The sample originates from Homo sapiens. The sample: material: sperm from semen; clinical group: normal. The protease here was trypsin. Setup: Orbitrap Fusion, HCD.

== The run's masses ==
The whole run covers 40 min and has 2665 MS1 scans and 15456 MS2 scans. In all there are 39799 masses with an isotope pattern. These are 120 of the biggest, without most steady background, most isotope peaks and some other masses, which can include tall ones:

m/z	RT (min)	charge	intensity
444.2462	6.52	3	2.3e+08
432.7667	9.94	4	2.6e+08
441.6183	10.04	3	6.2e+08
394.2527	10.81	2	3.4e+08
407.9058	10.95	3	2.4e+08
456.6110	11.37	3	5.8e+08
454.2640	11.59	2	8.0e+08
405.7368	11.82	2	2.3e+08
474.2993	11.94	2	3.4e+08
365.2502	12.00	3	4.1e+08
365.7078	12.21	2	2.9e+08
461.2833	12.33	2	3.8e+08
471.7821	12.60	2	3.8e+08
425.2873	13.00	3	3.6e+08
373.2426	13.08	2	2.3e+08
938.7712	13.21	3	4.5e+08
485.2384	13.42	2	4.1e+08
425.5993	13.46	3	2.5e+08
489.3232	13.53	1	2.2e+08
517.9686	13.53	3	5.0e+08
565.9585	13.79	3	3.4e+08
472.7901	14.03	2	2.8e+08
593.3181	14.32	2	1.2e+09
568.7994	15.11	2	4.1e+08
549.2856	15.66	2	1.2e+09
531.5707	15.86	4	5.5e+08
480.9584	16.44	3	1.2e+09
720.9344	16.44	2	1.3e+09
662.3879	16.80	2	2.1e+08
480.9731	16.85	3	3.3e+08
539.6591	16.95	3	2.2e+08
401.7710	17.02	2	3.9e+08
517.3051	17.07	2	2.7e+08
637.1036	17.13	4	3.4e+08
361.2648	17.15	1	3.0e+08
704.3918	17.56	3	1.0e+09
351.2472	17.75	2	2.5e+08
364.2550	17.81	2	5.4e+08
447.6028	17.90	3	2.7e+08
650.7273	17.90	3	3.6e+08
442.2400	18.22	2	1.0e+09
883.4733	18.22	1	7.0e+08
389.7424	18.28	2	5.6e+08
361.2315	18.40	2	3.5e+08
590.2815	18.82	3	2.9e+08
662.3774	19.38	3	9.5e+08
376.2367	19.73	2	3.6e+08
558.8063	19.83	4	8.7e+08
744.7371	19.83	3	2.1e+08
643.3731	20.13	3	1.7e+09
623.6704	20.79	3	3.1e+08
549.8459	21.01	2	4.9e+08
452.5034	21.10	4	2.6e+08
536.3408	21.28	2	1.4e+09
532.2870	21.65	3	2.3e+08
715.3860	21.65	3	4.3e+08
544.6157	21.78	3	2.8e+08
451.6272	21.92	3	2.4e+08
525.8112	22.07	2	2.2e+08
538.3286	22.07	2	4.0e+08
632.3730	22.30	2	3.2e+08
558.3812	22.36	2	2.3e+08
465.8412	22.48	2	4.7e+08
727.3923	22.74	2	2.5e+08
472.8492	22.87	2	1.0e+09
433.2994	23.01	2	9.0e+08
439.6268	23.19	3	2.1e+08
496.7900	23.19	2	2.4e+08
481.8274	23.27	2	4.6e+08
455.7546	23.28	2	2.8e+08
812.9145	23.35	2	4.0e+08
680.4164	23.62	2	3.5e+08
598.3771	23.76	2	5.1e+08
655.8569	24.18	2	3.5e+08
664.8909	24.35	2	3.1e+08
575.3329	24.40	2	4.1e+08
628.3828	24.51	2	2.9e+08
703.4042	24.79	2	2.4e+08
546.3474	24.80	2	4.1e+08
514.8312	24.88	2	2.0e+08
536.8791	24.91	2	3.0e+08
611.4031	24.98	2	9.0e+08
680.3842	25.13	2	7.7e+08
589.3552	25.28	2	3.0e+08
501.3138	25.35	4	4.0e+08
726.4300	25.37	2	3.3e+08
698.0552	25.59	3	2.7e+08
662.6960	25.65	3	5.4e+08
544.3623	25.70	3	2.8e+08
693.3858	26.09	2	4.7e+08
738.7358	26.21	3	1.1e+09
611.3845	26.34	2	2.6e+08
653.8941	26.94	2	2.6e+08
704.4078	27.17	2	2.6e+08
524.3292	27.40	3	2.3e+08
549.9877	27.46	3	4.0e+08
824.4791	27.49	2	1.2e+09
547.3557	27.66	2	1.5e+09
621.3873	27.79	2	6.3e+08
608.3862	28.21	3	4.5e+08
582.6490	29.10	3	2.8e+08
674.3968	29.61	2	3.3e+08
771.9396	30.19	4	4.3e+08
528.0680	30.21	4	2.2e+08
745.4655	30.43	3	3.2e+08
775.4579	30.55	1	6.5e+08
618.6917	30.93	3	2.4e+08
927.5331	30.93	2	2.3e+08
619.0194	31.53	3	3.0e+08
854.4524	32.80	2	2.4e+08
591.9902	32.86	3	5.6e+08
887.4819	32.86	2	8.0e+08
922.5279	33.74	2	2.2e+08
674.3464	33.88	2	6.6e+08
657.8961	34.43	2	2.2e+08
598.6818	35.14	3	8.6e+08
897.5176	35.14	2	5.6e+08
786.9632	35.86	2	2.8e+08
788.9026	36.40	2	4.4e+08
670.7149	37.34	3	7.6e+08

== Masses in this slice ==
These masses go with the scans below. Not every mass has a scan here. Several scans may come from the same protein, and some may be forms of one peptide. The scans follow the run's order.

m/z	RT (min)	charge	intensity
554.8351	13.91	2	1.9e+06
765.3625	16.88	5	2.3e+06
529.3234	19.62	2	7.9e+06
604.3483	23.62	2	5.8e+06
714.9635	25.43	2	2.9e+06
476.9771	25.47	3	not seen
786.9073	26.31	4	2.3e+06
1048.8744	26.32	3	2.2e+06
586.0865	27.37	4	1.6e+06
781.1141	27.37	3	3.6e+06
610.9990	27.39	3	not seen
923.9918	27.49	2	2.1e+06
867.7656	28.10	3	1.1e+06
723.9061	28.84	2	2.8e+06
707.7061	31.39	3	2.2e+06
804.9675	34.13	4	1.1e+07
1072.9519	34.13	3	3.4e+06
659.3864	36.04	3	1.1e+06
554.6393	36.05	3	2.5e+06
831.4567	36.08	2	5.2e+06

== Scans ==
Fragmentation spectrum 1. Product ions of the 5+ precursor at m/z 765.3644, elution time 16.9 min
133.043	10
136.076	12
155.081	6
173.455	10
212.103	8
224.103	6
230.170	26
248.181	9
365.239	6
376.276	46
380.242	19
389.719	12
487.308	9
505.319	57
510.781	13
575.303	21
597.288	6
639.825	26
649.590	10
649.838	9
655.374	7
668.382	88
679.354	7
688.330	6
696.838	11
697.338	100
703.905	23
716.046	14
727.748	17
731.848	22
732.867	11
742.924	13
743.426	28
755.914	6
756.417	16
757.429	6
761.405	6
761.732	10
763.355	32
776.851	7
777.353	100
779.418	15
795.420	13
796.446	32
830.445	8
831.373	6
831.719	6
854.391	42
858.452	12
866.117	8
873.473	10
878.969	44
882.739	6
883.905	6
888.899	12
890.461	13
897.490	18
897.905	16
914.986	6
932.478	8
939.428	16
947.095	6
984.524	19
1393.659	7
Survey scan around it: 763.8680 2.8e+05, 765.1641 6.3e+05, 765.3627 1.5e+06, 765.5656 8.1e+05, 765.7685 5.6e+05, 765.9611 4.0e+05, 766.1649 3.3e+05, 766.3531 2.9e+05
Likeliest peptide: no confident match

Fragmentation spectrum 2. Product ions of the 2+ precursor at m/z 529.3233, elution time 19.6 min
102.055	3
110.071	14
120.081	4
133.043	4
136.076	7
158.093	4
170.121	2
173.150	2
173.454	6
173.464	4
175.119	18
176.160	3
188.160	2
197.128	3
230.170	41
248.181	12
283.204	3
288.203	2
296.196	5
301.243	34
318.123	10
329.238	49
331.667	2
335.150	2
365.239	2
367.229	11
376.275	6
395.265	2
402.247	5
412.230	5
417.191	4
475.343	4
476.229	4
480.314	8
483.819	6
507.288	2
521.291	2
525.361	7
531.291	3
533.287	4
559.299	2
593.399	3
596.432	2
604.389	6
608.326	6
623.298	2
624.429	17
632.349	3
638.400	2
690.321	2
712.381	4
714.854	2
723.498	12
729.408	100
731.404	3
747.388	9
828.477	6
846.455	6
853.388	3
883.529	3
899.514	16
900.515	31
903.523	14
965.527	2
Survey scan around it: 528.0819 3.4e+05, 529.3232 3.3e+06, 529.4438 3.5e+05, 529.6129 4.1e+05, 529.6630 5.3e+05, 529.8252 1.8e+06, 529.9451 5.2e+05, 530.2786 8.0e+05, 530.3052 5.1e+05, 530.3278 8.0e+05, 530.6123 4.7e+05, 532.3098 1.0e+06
Likeliest peptide: [TMT6plex]-VPVVVC[Carbamidomethyl]R [near certain, 99%]
Source protein: Terminal uridylyltransferase 7 (TUT7, Q5VYS8) (or a close relative)
Matched peaks: 133.043 (C(cam) immonium); 158.093 (y1-NH3); 175.119 (y1); 197.128 (int. PV); 230.170 (intact tag); 296.196 (int. PVV); 301.243 (a1); 318.123 (y2-NH3); 329.238 (b1); 335.150 (y2); 395.265 (int. PVVV); 417.191 (y3-NH3); 525.361 (b3); 533.287 (y4); 596.432 (a4); 624.429 (b4); 712.381 (y6-NH3); 723.498 (b5); 729.408 (y6); 883.529 (b6)
Further peaks fit a co-eluting peptide: [TMT6plex]-HLIEQDFPGM[Oxidation]R/3 at m/z 529.94, with 476.229 (y4); 480.314 (b2); 593.399 (b3); 623.298 (y5); 965.527 (b6)

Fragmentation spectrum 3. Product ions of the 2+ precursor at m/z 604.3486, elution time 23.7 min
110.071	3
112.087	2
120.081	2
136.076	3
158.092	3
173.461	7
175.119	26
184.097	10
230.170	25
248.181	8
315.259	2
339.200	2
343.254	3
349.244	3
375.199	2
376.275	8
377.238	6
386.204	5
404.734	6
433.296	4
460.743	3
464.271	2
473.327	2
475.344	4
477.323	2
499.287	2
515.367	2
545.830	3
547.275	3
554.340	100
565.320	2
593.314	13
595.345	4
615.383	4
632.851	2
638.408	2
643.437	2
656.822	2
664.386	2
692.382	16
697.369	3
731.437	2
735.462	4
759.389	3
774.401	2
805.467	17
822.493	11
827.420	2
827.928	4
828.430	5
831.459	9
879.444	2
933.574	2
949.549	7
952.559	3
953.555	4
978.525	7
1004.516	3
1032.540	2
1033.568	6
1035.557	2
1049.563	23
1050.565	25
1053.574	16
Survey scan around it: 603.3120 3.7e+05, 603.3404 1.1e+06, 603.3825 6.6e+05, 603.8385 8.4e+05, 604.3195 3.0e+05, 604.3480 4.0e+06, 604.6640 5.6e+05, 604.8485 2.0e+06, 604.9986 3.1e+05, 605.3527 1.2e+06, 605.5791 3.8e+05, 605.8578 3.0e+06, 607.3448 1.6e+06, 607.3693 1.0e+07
Likeliest peptide: [TMT6plex]-YAEVLDLR [very likely, 95%]
Source protein: DNA-directed RNA polymerase I subunit RPA1 (POLR1A, O95602)
Matched peaks: 112.087 (R-NH3 immonium); 136.076 (Y immonium); 158.092 (y1-NH3); 175.119 (y1); 230.170 (intact tag); 386.204 (y3-NH3); 464.271 (b2); 499.287 (y4-NH3); 565.320 (a3); 593.314 (b3); 595.345 (precursor-H2O(2+)); 615.383 (y5); 664.386 (a4); 692.382 (b4); 805.467 (b5)

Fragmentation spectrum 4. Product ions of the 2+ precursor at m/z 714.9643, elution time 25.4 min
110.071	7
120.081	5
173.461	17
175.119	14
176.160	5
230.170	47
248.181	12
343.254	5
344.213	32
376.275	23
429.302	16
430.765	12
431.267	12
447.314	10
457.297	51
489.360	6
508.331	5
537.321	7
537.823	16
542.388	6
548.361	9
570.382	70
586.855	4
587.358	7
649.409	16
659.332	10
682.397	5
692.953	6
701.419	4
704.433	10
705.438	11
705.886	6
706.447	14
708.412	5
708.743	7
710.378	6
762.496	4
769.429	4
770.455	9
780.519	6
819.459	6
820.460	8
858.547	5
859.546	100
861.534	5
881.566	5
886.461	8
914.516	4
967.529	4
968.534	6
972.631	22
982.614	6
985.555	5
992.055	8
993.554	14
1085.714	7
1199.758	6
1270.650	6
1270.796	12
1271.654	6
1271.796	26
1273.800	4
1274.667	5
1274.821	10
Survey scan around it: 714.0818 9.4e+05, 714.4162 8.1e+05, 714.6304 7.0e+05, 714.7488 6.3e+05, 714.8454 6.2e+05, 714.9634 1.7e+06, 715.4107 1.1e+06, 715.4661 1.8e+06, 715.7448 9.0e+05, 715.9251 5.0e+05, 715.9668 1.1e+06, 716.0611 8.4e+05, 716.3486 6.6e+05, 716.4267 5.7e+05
Likeliest peptide: [TMT6plex]-NILPITTAK[TMT6plex] [near certain, 99%]
Source protein: Terminal uridylyltransferase 7 (TUT7, Q5VYS8) (or a close relative)
Matched peaks: 230.170 (intact tag); 344.213 (b1); 376.275 (y1); 429.302 (a2); 447.314 (y2); 457.297 (b2); 542.388 (a3); 548.361 (y3); 570.382 (b3); 649.409 (y4); 706.447 (precursor-NH3(2+)); 762.496 (y5); 780.519 (b5); 859.546 (y6); 881.566 (b6); 972.631 (y7); 982.614 (b7); 1085.714 (y8)

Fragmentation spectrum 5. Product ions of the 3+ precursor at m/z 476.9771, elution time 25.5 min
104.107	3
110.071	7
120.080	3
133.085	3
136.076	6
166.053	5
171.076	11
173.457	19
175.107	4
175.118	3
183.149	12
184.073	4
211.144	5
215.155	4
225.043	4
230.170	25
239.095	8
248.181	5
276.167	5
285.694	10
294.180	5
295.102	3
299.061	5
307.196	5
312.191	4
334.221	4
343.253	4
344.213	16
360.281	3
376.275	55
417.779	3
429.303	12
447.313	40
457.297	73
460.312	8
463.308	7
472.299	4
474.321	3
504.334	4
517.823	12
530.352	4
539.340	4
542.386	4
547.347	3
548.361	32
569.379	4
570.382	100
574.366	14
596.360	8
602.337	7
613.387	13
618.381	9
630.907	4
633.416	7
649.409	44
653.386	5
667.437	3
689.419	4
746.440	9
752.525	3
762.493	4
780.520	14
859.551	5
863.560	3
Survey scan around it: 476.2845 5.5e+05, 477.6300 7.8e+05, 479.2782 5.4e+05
The same neutral mass as scan 4, in a different charge state and at about the same time. Recurring here: that scan's b3, b5, y1, y2, y3, y4, y5 and y6.
Likeliest peptide: [TMT6plex]-NILPITTAK[TMT6plex] [near certain, 99%]
Source protein: Terminal uridylyltransferase 7 (TUT7, Q5VYS8) (or a close relative)
Matched peaks: 183.149 (int. LP-CO); 211.144 (int. LP); 230.170 (intact tag); 294.180 (int. PIT-H2O); 312.191 (int. PIT); 344.213 (b1); 376.275 (y1); 429.303 (a2); 447.313 (y2); 457.297 (b2); 530.352 (y3-H2O); 542.386 (a3); 548.361 (y3); 570.382 (b3); 649.409 (y4); 667.437 (b4); 752.525 (a5); 762.493 (y5); 780.520 (b5); 859.551 (y6); 863.560 (b6-H2O)

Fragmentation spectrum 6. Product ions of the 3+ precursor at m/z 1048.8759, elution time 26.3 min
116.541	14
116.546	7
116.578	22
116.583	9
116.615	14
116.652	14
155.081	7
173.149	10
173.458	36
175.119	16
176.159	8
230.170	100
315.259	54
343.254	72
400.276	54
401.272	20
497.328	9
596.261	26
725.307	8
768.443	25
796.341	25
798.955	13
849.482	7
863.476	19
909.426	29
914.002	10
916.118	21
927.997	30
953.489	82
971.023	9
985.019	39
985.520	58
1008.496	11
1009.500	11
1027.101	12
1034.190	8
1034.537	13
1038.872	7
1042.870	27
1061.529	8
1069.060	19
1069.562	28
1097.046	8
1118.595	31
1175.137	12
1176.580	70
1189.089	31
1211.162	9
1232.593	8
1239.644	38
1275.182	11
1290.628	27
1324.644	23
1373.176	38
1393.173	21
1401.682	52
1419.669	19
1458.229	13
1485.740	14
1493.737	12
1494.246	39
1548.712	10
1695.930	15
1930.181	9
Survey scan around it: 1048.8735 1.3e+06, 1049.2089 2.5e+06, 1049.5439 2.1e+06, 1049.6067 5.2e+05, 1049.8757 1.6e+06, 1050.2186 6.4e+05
Likeliest peptide: [TMT6plex]-IGPPSSPSATDK[TMT6plex]EENPAVLAENC[Carbamidomethyl]FR [near certain, 99%]
Source protein: Protein EFR3 homolog A (EFR3A, Q14156)
Matched peaks: 155.081 (int. GP); 175.119 (y1); 230.170 (intact tag); 315.259 (a1); 343.254 (b1); 400.276 (b2); 497.328 (b3); 596.261 (y4); 725.307 (y5); 768.443 (b6); 796.341 (y6); 798.955 (b12(2+)); 863.476 (b13(2+)); 909.426 (y7); 927.997 (b14(2+)); 953.489 (y14(2+)); 985.019 (b15(2+)); 985.520 (b15(2+) isotope); 1008.496 (y8); 1009.500 (y8 isotope); 1042.870 (precursor-H2O(3+)); 1061.529 (y16(2+)); 1069.060 (b17(2+)); 1069.562 (b17(2+) isotope); 1097.046 (y17(2+)); 1118.595 (b18(2+)); 1175.137 (b19(2+)); 1176.580 (y10); 1189.089 (y19(2+)); 1232.593 (y20(2+)); 1239.644 (b11); 1275.182 (b21(2+)); 1290.628 (y11); 1324.644 (y22(2+)); 1373.176 (y23(2+)); 1393.173 (y24-NH3(2+)); 1401.682 (y24(2+)); 1419.669 (y12); 1485.740 (b24(2+)); 1548.712 (y13)

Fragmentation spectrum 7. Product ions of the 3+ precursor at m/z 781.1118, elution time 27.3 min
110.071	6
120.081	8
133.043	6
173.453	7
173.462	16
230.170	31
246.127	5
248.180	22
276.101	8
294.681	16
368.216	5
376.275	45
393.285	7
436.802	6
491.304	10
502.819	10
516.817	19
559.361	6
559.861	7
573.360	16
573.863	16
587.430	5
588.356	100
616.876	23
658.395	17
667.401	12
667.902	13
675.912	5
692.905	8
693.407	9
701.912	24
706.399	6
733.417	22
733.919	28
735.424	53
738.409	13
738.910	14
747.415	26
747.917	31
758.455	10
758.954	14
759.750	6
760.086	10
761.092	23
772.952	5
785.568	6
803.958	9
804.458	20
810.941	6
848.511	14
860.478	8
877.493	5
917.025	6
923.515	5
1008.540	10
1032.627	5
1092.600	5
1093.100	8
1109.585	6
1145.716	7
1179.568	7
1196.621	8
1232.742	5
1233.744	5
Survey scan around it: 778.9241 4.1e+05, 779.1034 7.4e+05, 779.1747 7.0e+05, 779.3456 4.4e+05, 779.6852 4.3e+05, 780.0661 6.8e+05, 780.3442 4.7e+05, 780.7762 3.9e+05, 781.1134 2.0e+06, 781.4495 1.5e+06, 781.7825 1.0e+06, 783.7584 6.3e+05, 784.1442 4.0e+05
Likeliest peptide: [TMT6plex]-K[TMT6plex]VVSC[Carbamidomethyl]LSTC[Carbamidomethyl]IFPDK[TMT6plex] [near certain, 99%]
Source protein: GDP-L-fucose synthase (GFUS, Q13630)
Matched peaks: 120.081 (F immonium); 133.043 (C(cam) immonium); 230.170 (intact tag); 294.681 (y3(2+)); 368.216 (y4(2+)); 376.275 (y1); 393.285 (b3(2+)); 436.802 (b4(2+)); 491.304 (y2); 516.817 (b5(2+)); 573.360 (b6(2+)); 573.863 (b6(2+) isotope); 587.430 (b1); 588.356 (y3); 616.876 (b7(2+)); 658.395 (b8-H2O(2+)); 667.401 (b8(2+)); 667.902 (b8(2+) isotope); 735.424 (y4); 738.409 (b9-H2O(2+)); 738.910 (b9-H2O(2+) isotope); 747.415 (b9(2+)); 747.917 (b9(2+) isotope); 785.568 (b3); 803.958 (b10(2+)); 848.511 (y5); 877.493 (b11(2+)); 1008.540 (y6); 1032.627 (b5); 1109.585 (y7); 1145.716 (b6); 1196.621 (y8); 1232.742 (b7); 1233.744 (b7 isotope)

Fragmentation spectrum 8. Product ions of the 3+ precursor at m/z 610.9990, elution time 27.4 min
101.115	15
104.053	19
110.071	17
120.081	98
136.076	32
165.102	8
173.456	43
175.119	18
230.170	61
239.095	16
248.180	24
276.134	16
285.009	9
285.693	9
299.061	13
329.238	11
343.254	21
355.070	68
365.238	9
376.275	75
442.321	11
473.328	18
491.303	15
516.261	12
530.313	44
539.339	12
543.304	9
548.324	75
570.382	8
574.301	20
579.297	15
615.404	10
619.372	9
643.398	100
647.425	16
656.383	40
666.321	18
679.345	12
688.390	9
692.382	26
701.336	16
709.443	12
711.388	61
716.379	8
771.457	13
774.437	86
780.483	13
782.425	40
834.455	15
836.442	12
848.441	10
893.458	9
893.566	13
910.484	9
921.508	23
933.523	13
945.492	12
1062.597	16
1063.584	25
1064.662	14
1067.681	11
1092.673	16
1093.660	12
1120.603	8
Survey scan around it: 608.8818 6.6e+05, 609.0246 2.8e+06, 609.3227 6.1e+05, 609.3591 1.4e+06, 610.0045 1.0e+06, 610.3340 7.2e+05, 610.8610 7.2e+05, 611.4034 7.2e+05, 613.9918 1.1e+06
Likeliest peptide: [TMT6plex]-TAQIMFQAYGDK[TMT6plex] [near certain, 99%]
Source protein: Acetyl-CoA carboxylase 1 (ACACA, Q13085)
Matched peaks: 104.053 (M immonium); 120.081 (F immonium); 136.076 (Y immonium); 230.170 (intact tag); 276.134 (int. FQ); 376.275 (y1); 491.303 (y2); 530.313 (b3); 548.324 (y3); 615.404 (a4); 643.398 (b4); 711.388 (y4); 774.437 (b5); 782.425 (y5); 893.458 (y6-NH3); 910.484 (y6); 921.508 (b6); 1120.603 (b8)

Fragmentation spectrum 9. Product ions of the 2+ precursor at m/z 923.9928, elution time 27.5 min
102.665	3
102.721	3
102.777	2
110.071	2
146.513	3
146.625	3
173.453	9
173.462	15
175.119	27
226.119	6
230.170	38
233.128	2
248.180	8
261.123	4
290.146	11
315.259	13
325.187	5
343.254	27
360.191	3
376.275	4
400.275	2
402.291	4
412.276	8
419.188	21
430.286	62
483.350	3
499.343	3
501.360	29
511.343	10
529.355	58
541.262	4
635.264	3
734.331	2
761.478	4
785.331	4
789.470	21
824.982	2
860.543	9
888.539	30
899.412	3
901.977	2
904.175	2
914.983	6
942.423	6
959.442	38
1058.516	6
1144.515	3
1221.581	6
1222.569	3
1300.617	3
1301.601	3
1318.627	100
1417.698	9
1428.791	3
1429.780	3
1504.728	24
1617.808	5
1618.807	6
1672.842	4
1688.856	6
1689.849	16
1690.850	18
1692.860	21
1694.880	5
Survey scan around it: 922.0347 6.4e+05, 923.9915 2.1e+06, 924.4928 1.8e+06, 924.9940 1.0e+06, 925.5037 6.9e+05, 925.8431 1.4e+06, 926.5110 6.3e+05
Likeliest peptide: [TMT6plex]-LSVPYVPQVTDEDR [near certain, 99%]
Source protein: Protein EFR3 homolog A (EFR3A, Q14156)
Matched peaks: 175.119 (y1); 226.119 (int. PQ); 230.170 (intact tag); 233.128 (int. PY-CO); 261.123 (int. PY); 290.146 (y2); 315.259 (a1); 325.187 (int. VPQ); 343.254 (b1); 360.191 (int. VPY); 402.291 (a2); 412.276 (b2-H2O); 419.188 (y3); 430.286 (b2); 501.360 (a3); 511.343 (b3-H2O); 529.355 (b3); 541.262 (int. PQVTD); 635.264 (y5); 734.331 (y6); 761.478 (a5); 789.470 (b5); 860.543 (a6); 888.539 (b6); 914.983 (precursor-H2O(2+)); 942.423 (y8-NH3); 959.442 (y8); 1058.516 (y9); 1221.581 (y10); 1300.617 (y11-H2O); 1301.601 (y11-NH3); 1318.627 (y11); 1417.698 (y12); 1428.791 (b11); 1504.728 (y13)

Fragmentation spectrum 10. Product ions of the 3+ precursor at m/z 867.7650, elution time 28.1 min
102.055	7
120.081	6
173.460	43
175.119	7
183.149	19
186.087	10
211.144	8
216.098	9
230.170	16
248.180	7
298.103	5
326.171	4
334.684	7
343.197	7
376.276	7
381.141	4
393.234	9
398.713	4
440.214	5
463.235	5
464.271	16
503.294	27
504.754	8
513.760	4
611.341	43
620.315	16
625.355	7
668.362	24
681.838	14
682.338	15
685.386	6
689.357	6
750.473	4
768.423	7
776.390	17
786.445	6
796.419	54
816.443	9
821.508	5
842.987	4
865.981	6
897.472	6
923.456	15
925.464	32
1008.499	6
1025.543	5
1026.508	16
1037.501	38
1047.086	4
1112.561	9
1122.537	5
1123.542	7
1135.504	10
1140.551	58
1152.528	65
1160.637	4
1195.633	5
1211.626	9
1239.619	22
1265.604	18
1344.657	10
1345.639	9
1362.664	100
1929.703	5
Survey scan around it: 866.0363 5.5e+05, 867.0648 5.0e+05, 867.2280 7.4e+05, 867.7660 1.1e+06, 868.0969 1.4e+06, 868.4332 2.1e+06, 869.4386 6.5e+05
Likeliest peptide: [TMT6plex]-YAFGQETNVPLN[Deamidated]NFSADQVTR [near certain, 98%]
Source protein: NADH dehydrogenase [ubiquinone] 1 alpha subcomplex subunit 2 (NDUFA2, O43678)
Matched peaks: 102.055 (E immonium); 120.081 (F immonium); 175.119 (y1); 183.149 (int. PL-CO); 186.087 (int. GQ); 211.144 (int. PL); 216.098 (int. TN); 230.170 (intact tag); 326.171 (int. PLN[Deamidated]); 393.234 (b1); 440.214 (int. PLN[Deamidated]N); 464.271 (b2); 503.294 (y4); 611.341 (b3); 668.362 (b4); 681.838 (y12(2+)); 682.338 (y12(2+) isotope); 689.357 (y6); 768.423 (a5); 776.390 (y7); 796.419 (b5); 897.472 (a6); 923.456 (y8); 925.464 (b6); 1008.499 (b7-H2O); 1026.508 (b7); 1037.501 (y9); 1112.561 (a8); 1122.537 (b8-H2O); 1123.542 (b8-H2O isotope); 1135.504 (y10-NH3); 1140.551 (b8); 1152.528 (y10); 1211.626 (a9); 1239.619 (b9); 1265.604 (y11); 1344.657 (y12-H2O); 1345.639 (y12-NH3); 1362.664 (y12)

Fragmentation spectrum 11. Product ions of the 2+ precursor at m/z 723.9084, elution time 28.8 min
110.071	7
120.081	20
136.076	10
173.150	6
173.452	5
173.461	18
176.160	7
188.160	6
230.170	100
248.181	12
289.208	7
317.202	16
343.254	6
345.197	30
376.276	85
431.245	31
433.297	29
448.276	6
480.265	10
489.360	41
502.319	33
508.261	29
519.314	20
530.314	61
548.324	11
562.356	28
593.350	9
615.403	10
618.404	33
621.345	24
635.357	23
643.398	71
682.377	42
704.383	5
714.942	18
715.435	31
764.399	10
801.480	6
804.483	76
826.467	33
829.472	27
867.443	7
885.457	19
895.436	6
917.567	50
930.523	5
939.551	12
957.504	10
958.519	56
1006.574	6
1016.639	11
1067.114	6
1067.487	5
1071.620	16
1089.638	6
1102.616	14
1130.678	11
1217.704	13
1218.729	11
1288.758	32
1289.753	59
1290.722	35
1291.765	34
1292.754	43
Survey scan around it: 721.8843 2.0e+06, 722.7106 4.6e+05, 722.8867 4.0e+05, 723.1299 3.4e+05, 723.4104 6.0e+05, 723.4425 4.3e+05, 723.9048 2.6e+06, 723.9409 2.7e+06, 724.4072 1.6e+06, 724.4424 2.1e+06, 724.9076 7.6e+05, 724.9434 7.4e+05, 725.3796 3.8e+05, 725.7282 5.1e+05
Likeliest peptide: [TMT6plex]-DYITYWK[TMT6plex] [near certain, 98%]
Source protein: 2-oxoglutarate and iron-dependent oxygenase JMJD4 (JMJD4, Q9H9V9)
Matched peaks: 136.076 (Y immonium); 230.170 (intact tag); 317.202 (a1); 345.197 (b1); 376.276 (y1); 480.265 (a2); 508.261 (b2); 562.356 (y2); 593.350 (a3); 621.345 (b3); 704.383 (b4-H2O); 826.467 (y4); 867.443 (b5-H2O); 885.457 (b5); 939.551 (y5); 1102.616 (y6)
Further peaks fit a co-eluting peptide: [TMT6plex]-SNVIWEIK[TMT6plex]/2 at m/z 723.94, with 431.245 (b2); 489.360 (y2); 530.314 (b3); 618.404 (y3); 643.398 (b4); 804.483 (y4); 829.472 (b5); 917.567 (y5); 958.519 (b6); 1016.639 (y6); 1130.678 (y7)

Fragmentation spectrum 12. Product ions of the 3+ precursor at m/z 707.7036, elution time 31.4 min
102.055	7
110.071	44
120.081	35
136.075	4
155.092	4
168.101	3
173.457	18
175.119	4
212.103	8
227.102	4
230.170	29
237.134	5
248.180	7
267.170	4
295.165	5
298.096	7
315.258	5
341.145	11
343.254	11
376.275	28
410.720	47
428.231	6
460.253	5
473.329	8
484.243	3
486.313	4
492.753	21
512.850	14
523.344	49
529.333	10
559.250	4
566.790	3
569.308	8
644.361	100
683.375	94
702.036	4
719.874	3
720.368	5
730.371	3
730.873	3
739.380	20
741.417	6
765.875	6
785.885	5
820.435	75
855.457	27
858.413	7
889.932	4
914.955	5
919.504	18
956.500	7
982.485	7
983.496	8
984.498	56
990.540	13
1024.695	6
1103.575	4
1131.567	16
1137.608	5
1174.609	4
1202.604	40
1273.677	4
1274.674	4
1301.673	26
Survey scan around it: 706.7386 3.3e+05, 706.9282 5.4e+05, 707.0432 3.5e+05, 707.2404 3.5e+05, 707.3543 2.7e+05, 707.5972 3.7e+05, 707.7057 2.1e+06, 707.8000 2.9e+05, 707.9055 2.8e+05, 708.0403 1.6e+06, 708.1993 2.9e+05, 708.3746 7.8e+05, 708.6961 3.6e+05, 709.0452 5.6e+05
Likeliest peptide: [TMT6plex]-LWDPNEFAVHC[Carbamidomethyl]FK[TMT6plex] [near certain, 99%]
Source protein: Protein EFR3 homolog A (EFR3A, Q14156)
Matched peaks: 102.055 (E immonium); 110.071 (H immonium); 120.081 (F immonium); 212.103 (int. PN); 230.170 (intact tag); 237.134 (int. VH); 298.096 (int. HC[Carbamidomethyl]); 315.258 (a1); 341.145 (int. PNE); 343.254 (b1); 376.275 (y1); 410.720 (y4(2+)); 460.253 (y5(2+)); 523.344 (y2); 529.333 (b2); 559.250 (int. PNEFA); 569.308 (y7(2+)); 644.361 (b3); 683.375 (y3); 702.036 (precursor-NH3(3+)); 719.874 (b10(2+)); 730.371 (y10-H2O(2+)); 730.873 (y10-H2O(2+) isotope); 739.380 (y10(2+)); 741.417 (b4); 820.435 (y4); 855.457 (b5); 889.932 (y12(2+)); 919.504 (y5); 956.500 (a6); 984.498 (b6); 990.540 (y6); 1103.575 (a7); 1131.567 (b7); 1137.608 (y7); 1174.609 (a8); 1202.604 (b8); 1273.677 (a9); 1274.674 (a9 isotope); 1301.673 (b9)

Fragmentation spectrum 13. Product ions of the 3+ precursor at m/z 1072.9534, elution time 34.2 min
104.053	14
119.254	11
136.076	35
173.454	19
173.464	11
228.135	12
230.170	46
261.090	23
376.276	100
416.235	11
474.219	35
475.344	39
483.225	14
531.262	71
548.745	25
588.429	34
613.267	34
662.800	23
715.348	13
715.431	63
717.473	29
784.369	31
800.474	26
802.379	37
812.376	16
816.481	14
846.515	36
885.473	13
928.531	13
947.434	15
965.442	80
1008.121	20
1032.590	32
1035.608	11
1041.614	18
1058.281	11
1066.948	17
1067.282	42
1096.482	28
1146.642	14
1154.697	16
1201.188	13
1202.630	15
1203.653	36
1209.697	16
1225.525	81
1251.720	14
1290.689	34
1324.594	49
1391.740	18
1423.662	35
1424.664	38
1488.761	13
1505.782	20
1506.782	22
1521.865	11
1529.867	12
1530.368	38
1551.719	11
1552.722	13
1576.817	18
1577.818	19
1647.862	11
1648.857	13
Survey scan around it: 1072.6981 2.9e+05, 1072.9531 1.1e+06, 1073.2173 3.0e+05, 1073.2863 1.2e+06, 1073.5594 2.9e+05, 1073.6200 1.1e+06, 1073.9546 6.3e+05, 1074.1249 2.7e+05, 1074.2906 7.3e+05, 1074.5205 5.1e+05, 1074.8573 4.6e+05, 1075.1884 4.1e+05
Likeliest peptide: [Acetyl]-ATLK[TMT6plex]DQLIYNLLK[TMT6plex]EEQTPQNK[TMT6plex] [very likely, 90%]
Source protein: L-lactate dehydrogenase A chain (LDHA, P00338)
Matched peaks: 136.076 (Y immonium); 230.170 (intact tag); 376.276 (y1); 715.431 (y4); 800.474 (b5); 816.481 (y5); 928.531 (b6); 1008.121 (b13(2+)); 1041.614 (b7); 1066.948 (precursor-H2O(3+)); 1067.282 (precursor-NH3(3+)); 1154.697 (b8); 1201.188 (b16(2+)); 1202.630 (y8); 1251.720 (b17(2+))

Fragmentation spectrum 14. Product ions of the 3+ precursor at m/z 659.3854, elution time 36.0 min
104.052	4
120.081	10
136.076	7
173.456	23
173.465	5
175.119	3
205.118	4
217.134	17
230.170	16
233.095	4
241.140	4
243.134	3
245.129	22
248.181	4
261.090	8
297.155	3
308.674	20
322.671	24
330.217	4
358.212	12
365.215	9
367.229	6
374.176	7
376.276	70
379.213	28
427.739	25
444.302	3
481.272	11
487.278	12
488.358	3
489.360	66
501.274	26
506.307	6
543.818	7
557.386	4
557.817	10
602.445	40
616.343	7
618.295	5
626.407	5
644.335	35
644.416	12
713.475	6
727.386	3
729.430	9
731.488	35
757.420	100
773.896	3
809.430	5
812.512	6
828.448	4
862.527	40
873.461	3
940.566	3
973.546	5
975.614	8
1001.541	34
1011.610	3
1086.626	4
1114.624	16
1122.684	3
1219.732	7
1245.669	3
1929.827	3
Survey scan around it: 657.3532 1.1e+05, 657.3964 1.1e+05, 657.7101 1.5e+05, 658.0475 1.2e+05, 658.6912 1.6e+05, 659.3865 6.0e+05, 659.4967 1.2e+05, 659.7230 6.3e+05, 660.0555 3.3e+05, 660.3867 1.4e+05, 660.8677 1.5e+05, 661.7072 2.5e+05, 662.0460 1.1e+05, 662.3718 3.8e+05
Likeliest peptide: [TMT6plex]-HNYLPFIMELLK[TMT6plex] [near certain, 99%]
Source protein: Ubiquitin carboxyl-terminal hydrolase isozyme L5 (UCHL5, Q9Y5K5)
Matched peaks: 104.052 (M immonium); 120.081 (F immonium); 136.076 (Y immonium); 217.134 (int. PF-CO); 230.170 (intact tag); 233.095 (int. ME-CO); 241.140 (b2(2+)); 243.134 (int. EL); 245.129 (int. PF); 261.090 (int. ME); 322.671 (b3(2+)); 358.212 (int. LPF); 367.229 (b1); 374.176 (int. IME); 376.276 (y1); 379.213 (b4(2+)); 427.739 (b5(2+)); 481.272 (b2); 489.360 (y2); 501.274 (b6(2+)); 557.817 (b7(2+)); 602.445 (y3); 616.343 (a3); 618.295 (int. PFIME); 644.335 (b3); 713.475 (y4-H2O); 729.430 (a4); 731.488 (y4); 757.420 (b4); 862.527 (y5); 973.546 (a6); 975.614 (y6); 1001.541 (b6); 1086.626 (a7); 1114.624 (b7); 1122.684 (y7); 1219.732 (y8); 1245.669 (b8)

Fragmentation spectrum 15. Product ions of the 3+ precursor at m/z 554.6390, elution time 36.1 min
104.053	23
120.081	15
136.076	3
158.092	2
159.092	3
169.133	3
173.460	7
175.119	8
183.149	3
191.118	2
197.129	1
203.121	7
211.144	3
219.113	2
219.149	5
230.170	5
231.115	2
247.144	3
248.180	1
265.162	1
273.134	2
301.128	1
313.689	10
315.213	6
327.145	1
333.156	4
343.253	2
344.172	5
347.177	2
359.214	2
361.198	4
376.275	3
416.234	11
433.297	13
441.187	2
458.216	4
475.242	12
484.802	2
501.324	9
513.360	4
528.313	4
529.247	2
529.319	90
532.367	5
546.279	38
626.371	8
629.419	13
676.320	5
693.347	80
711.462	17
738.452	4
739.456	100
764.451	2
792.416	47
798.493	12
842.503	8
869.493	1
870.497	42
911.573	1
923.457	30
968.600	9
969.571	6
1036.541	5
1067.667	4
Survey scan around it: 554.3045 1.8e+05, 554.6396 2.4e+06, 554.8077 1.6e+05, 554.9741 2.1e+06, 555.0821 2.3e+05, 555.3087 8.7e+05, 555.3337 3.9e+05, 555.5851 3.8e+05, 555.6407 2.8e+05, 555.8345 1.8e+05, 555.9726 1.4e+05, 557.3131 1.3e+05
Likeliest peptide: [TMT6plex]-EGLPLMVFANWR [near certain, 99%]
Source protein: Acetyl-CoA carboxylase 1 (ACACA, Q13085)
Matched peaks: 104.053 (M immonium); 120.081 (F immonium); 158.092 (y1-NH3); 159.092 (W immonium); 175.119 (y1); 183.149 (int. LP-CO); 191.118 (int. FA-CO); 203.121 (int. MV-CO); 211.144 (int. LP); 219.113 (int. FA); 219.149 (int. VF-CO); 230.170 (intact tag); 231.115 (int. MV); 247.144 (int. VF); 273.134 (int. NW-CO); 301.128 (int. NW); 333.156 (int. FAN); 344.172 (y2-NH3); 347.177 (y5(2+)); 359.214 (b1); 361.198 (y2); 416.234 (b2); 458.216 (y3-NH3); 475.242 (y3); 501.324 (a3); 529.247 (y4-NH3); 529.319 (b3); 546.279 (y4); 626.371 (b4); 676.320 (y5-NH3); 693.347 (y5); 711.462 (a5); 739.456 (b5); 792.416 (y6); 842.503 (a6); 870.497 (b6); 923.457 (y7); 969.571 (b7); 1036.541 (y8)
Further peaks fit a co-eluting peptide: [TMT6plex]-ILGLGDLGVYGMGIPVGK[TMT6plex]/4 at m/z 555.08, with 376.275 (y1); 433.297 (y2); 513.360 (b3); 532.367 (y3); 629.419 (y4); 798.493 (b6); 911.573 (b7); 968.600 (b8); 1067.667 (b9)

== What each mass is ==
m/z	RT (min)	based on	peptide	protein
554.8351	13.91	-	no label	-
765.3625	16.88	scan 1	no label	-
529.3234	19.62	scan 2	[TMT6plex]-VPVVVC[Carbamidomethyl]R	TUT7 (or a close relative)
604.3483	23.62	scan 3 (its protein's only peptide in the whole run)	[TMT6plex]-YAEVLDLR	POLR1A (rests on one peptide)
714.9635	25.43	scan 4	[TMT6plex]-NILPITTAK[TMT6plex]	TUT7 (or a close relative)
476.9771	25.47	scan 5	[TMT6plex]-NILPITTAK[TMT6plex]	TUT7 (or a close relative)
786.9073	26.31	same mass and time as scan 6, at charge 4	[TMT6plex]-IGPPSSPSATDK[TMT6plex]EENPAVLAENC[Carbamidomethyl]FR	EFR3A
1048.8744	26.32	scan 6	[TMT6plex]-IGPPSSPSATDK[TMT6plex]EENPAVLAENC[Carbamidomethyl]FR	EFR3A
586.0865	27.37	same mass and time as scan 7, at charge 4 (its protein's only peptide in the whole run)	[TMT6plex]-K[TMT6plex]VVSC[Carbamidomethyl]LSTC[Carbamidomethyl]IFPDK[TMT6plex]	GFUS (rests on one peptide)
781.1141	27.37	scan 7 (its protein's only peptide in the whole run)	[TMT6plex]-K[TMT6plex]VVSC[Carbamidomethyl]LSTC[Carbamidomethyl]IFPDK[TMT6plex]	GFUS (rests on one peptide)
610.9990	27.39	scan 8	[TMT6plex]-TAQIMFQAYGDK[TMT6plex]	ACACA
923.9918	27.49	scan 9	[TMT6plex]-LSVPYVPQVTDEDR	EFR3A
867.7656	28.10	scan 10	[TMT6plex]-YAFGQETNVPLN[Deamidated]NFSADQVTR	NDUFA2
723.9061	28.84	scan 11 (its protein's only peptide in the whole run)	[TMT6plex]-DYITYWK[TMT6plex]	JMJD4 (rests on one peptide)
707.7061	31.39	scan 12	[TMT6plex]-LWDPNEFAVHC[Carbamidomethyl]FK[TMT6plex]	EFR3A
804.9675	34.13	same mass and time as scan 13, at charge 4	[Acetyl]-ATLK[TMT6plex]DQLIYNLLK[TMT6plex]EEQTPQNK[TMT6plex]	LDHA
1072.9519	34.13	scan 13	[Acetyl]-ATLK[TMT6plex]DQLIYNLLK[TMT6plex]EEQTPQNK[TMT6plex]	LDHA
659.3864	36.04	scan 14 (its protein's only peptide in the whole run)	[TMT6plex]-HNYLPFIMELLK[TMT6plex]	UCHL5 (rests on one peptide)
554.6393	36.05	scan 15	[TMT6plex]-EGLPLMVFANWR	ACACA
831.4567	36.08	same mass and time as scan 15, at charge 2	[TMT6plex]-EGLPLMVFANWR	ACACA

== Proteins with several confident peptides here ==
- Scans 2, 4 and 5: 2 peptides of Terminal uridylyltransferase 7 (TUT7, Q5VYS8). These scans cover residues 393-399 and 1095-1103 of its 1495 residues. Each could also come from a close relative.
- Scans 6, 9 and 12: 3 peptides of Protein EFR3 homolog A (EFR3A, Q14156). These scans cover residues 215-239, 266-278 and 679-692 of its 821 residues.
- Scans 8 and 15: 2 peptides of Acetyl-CoA carboxylase 1 (ACACA, Q13085). These scans cover residues 1553-1564 and 2036-2047 of its 2346 residues.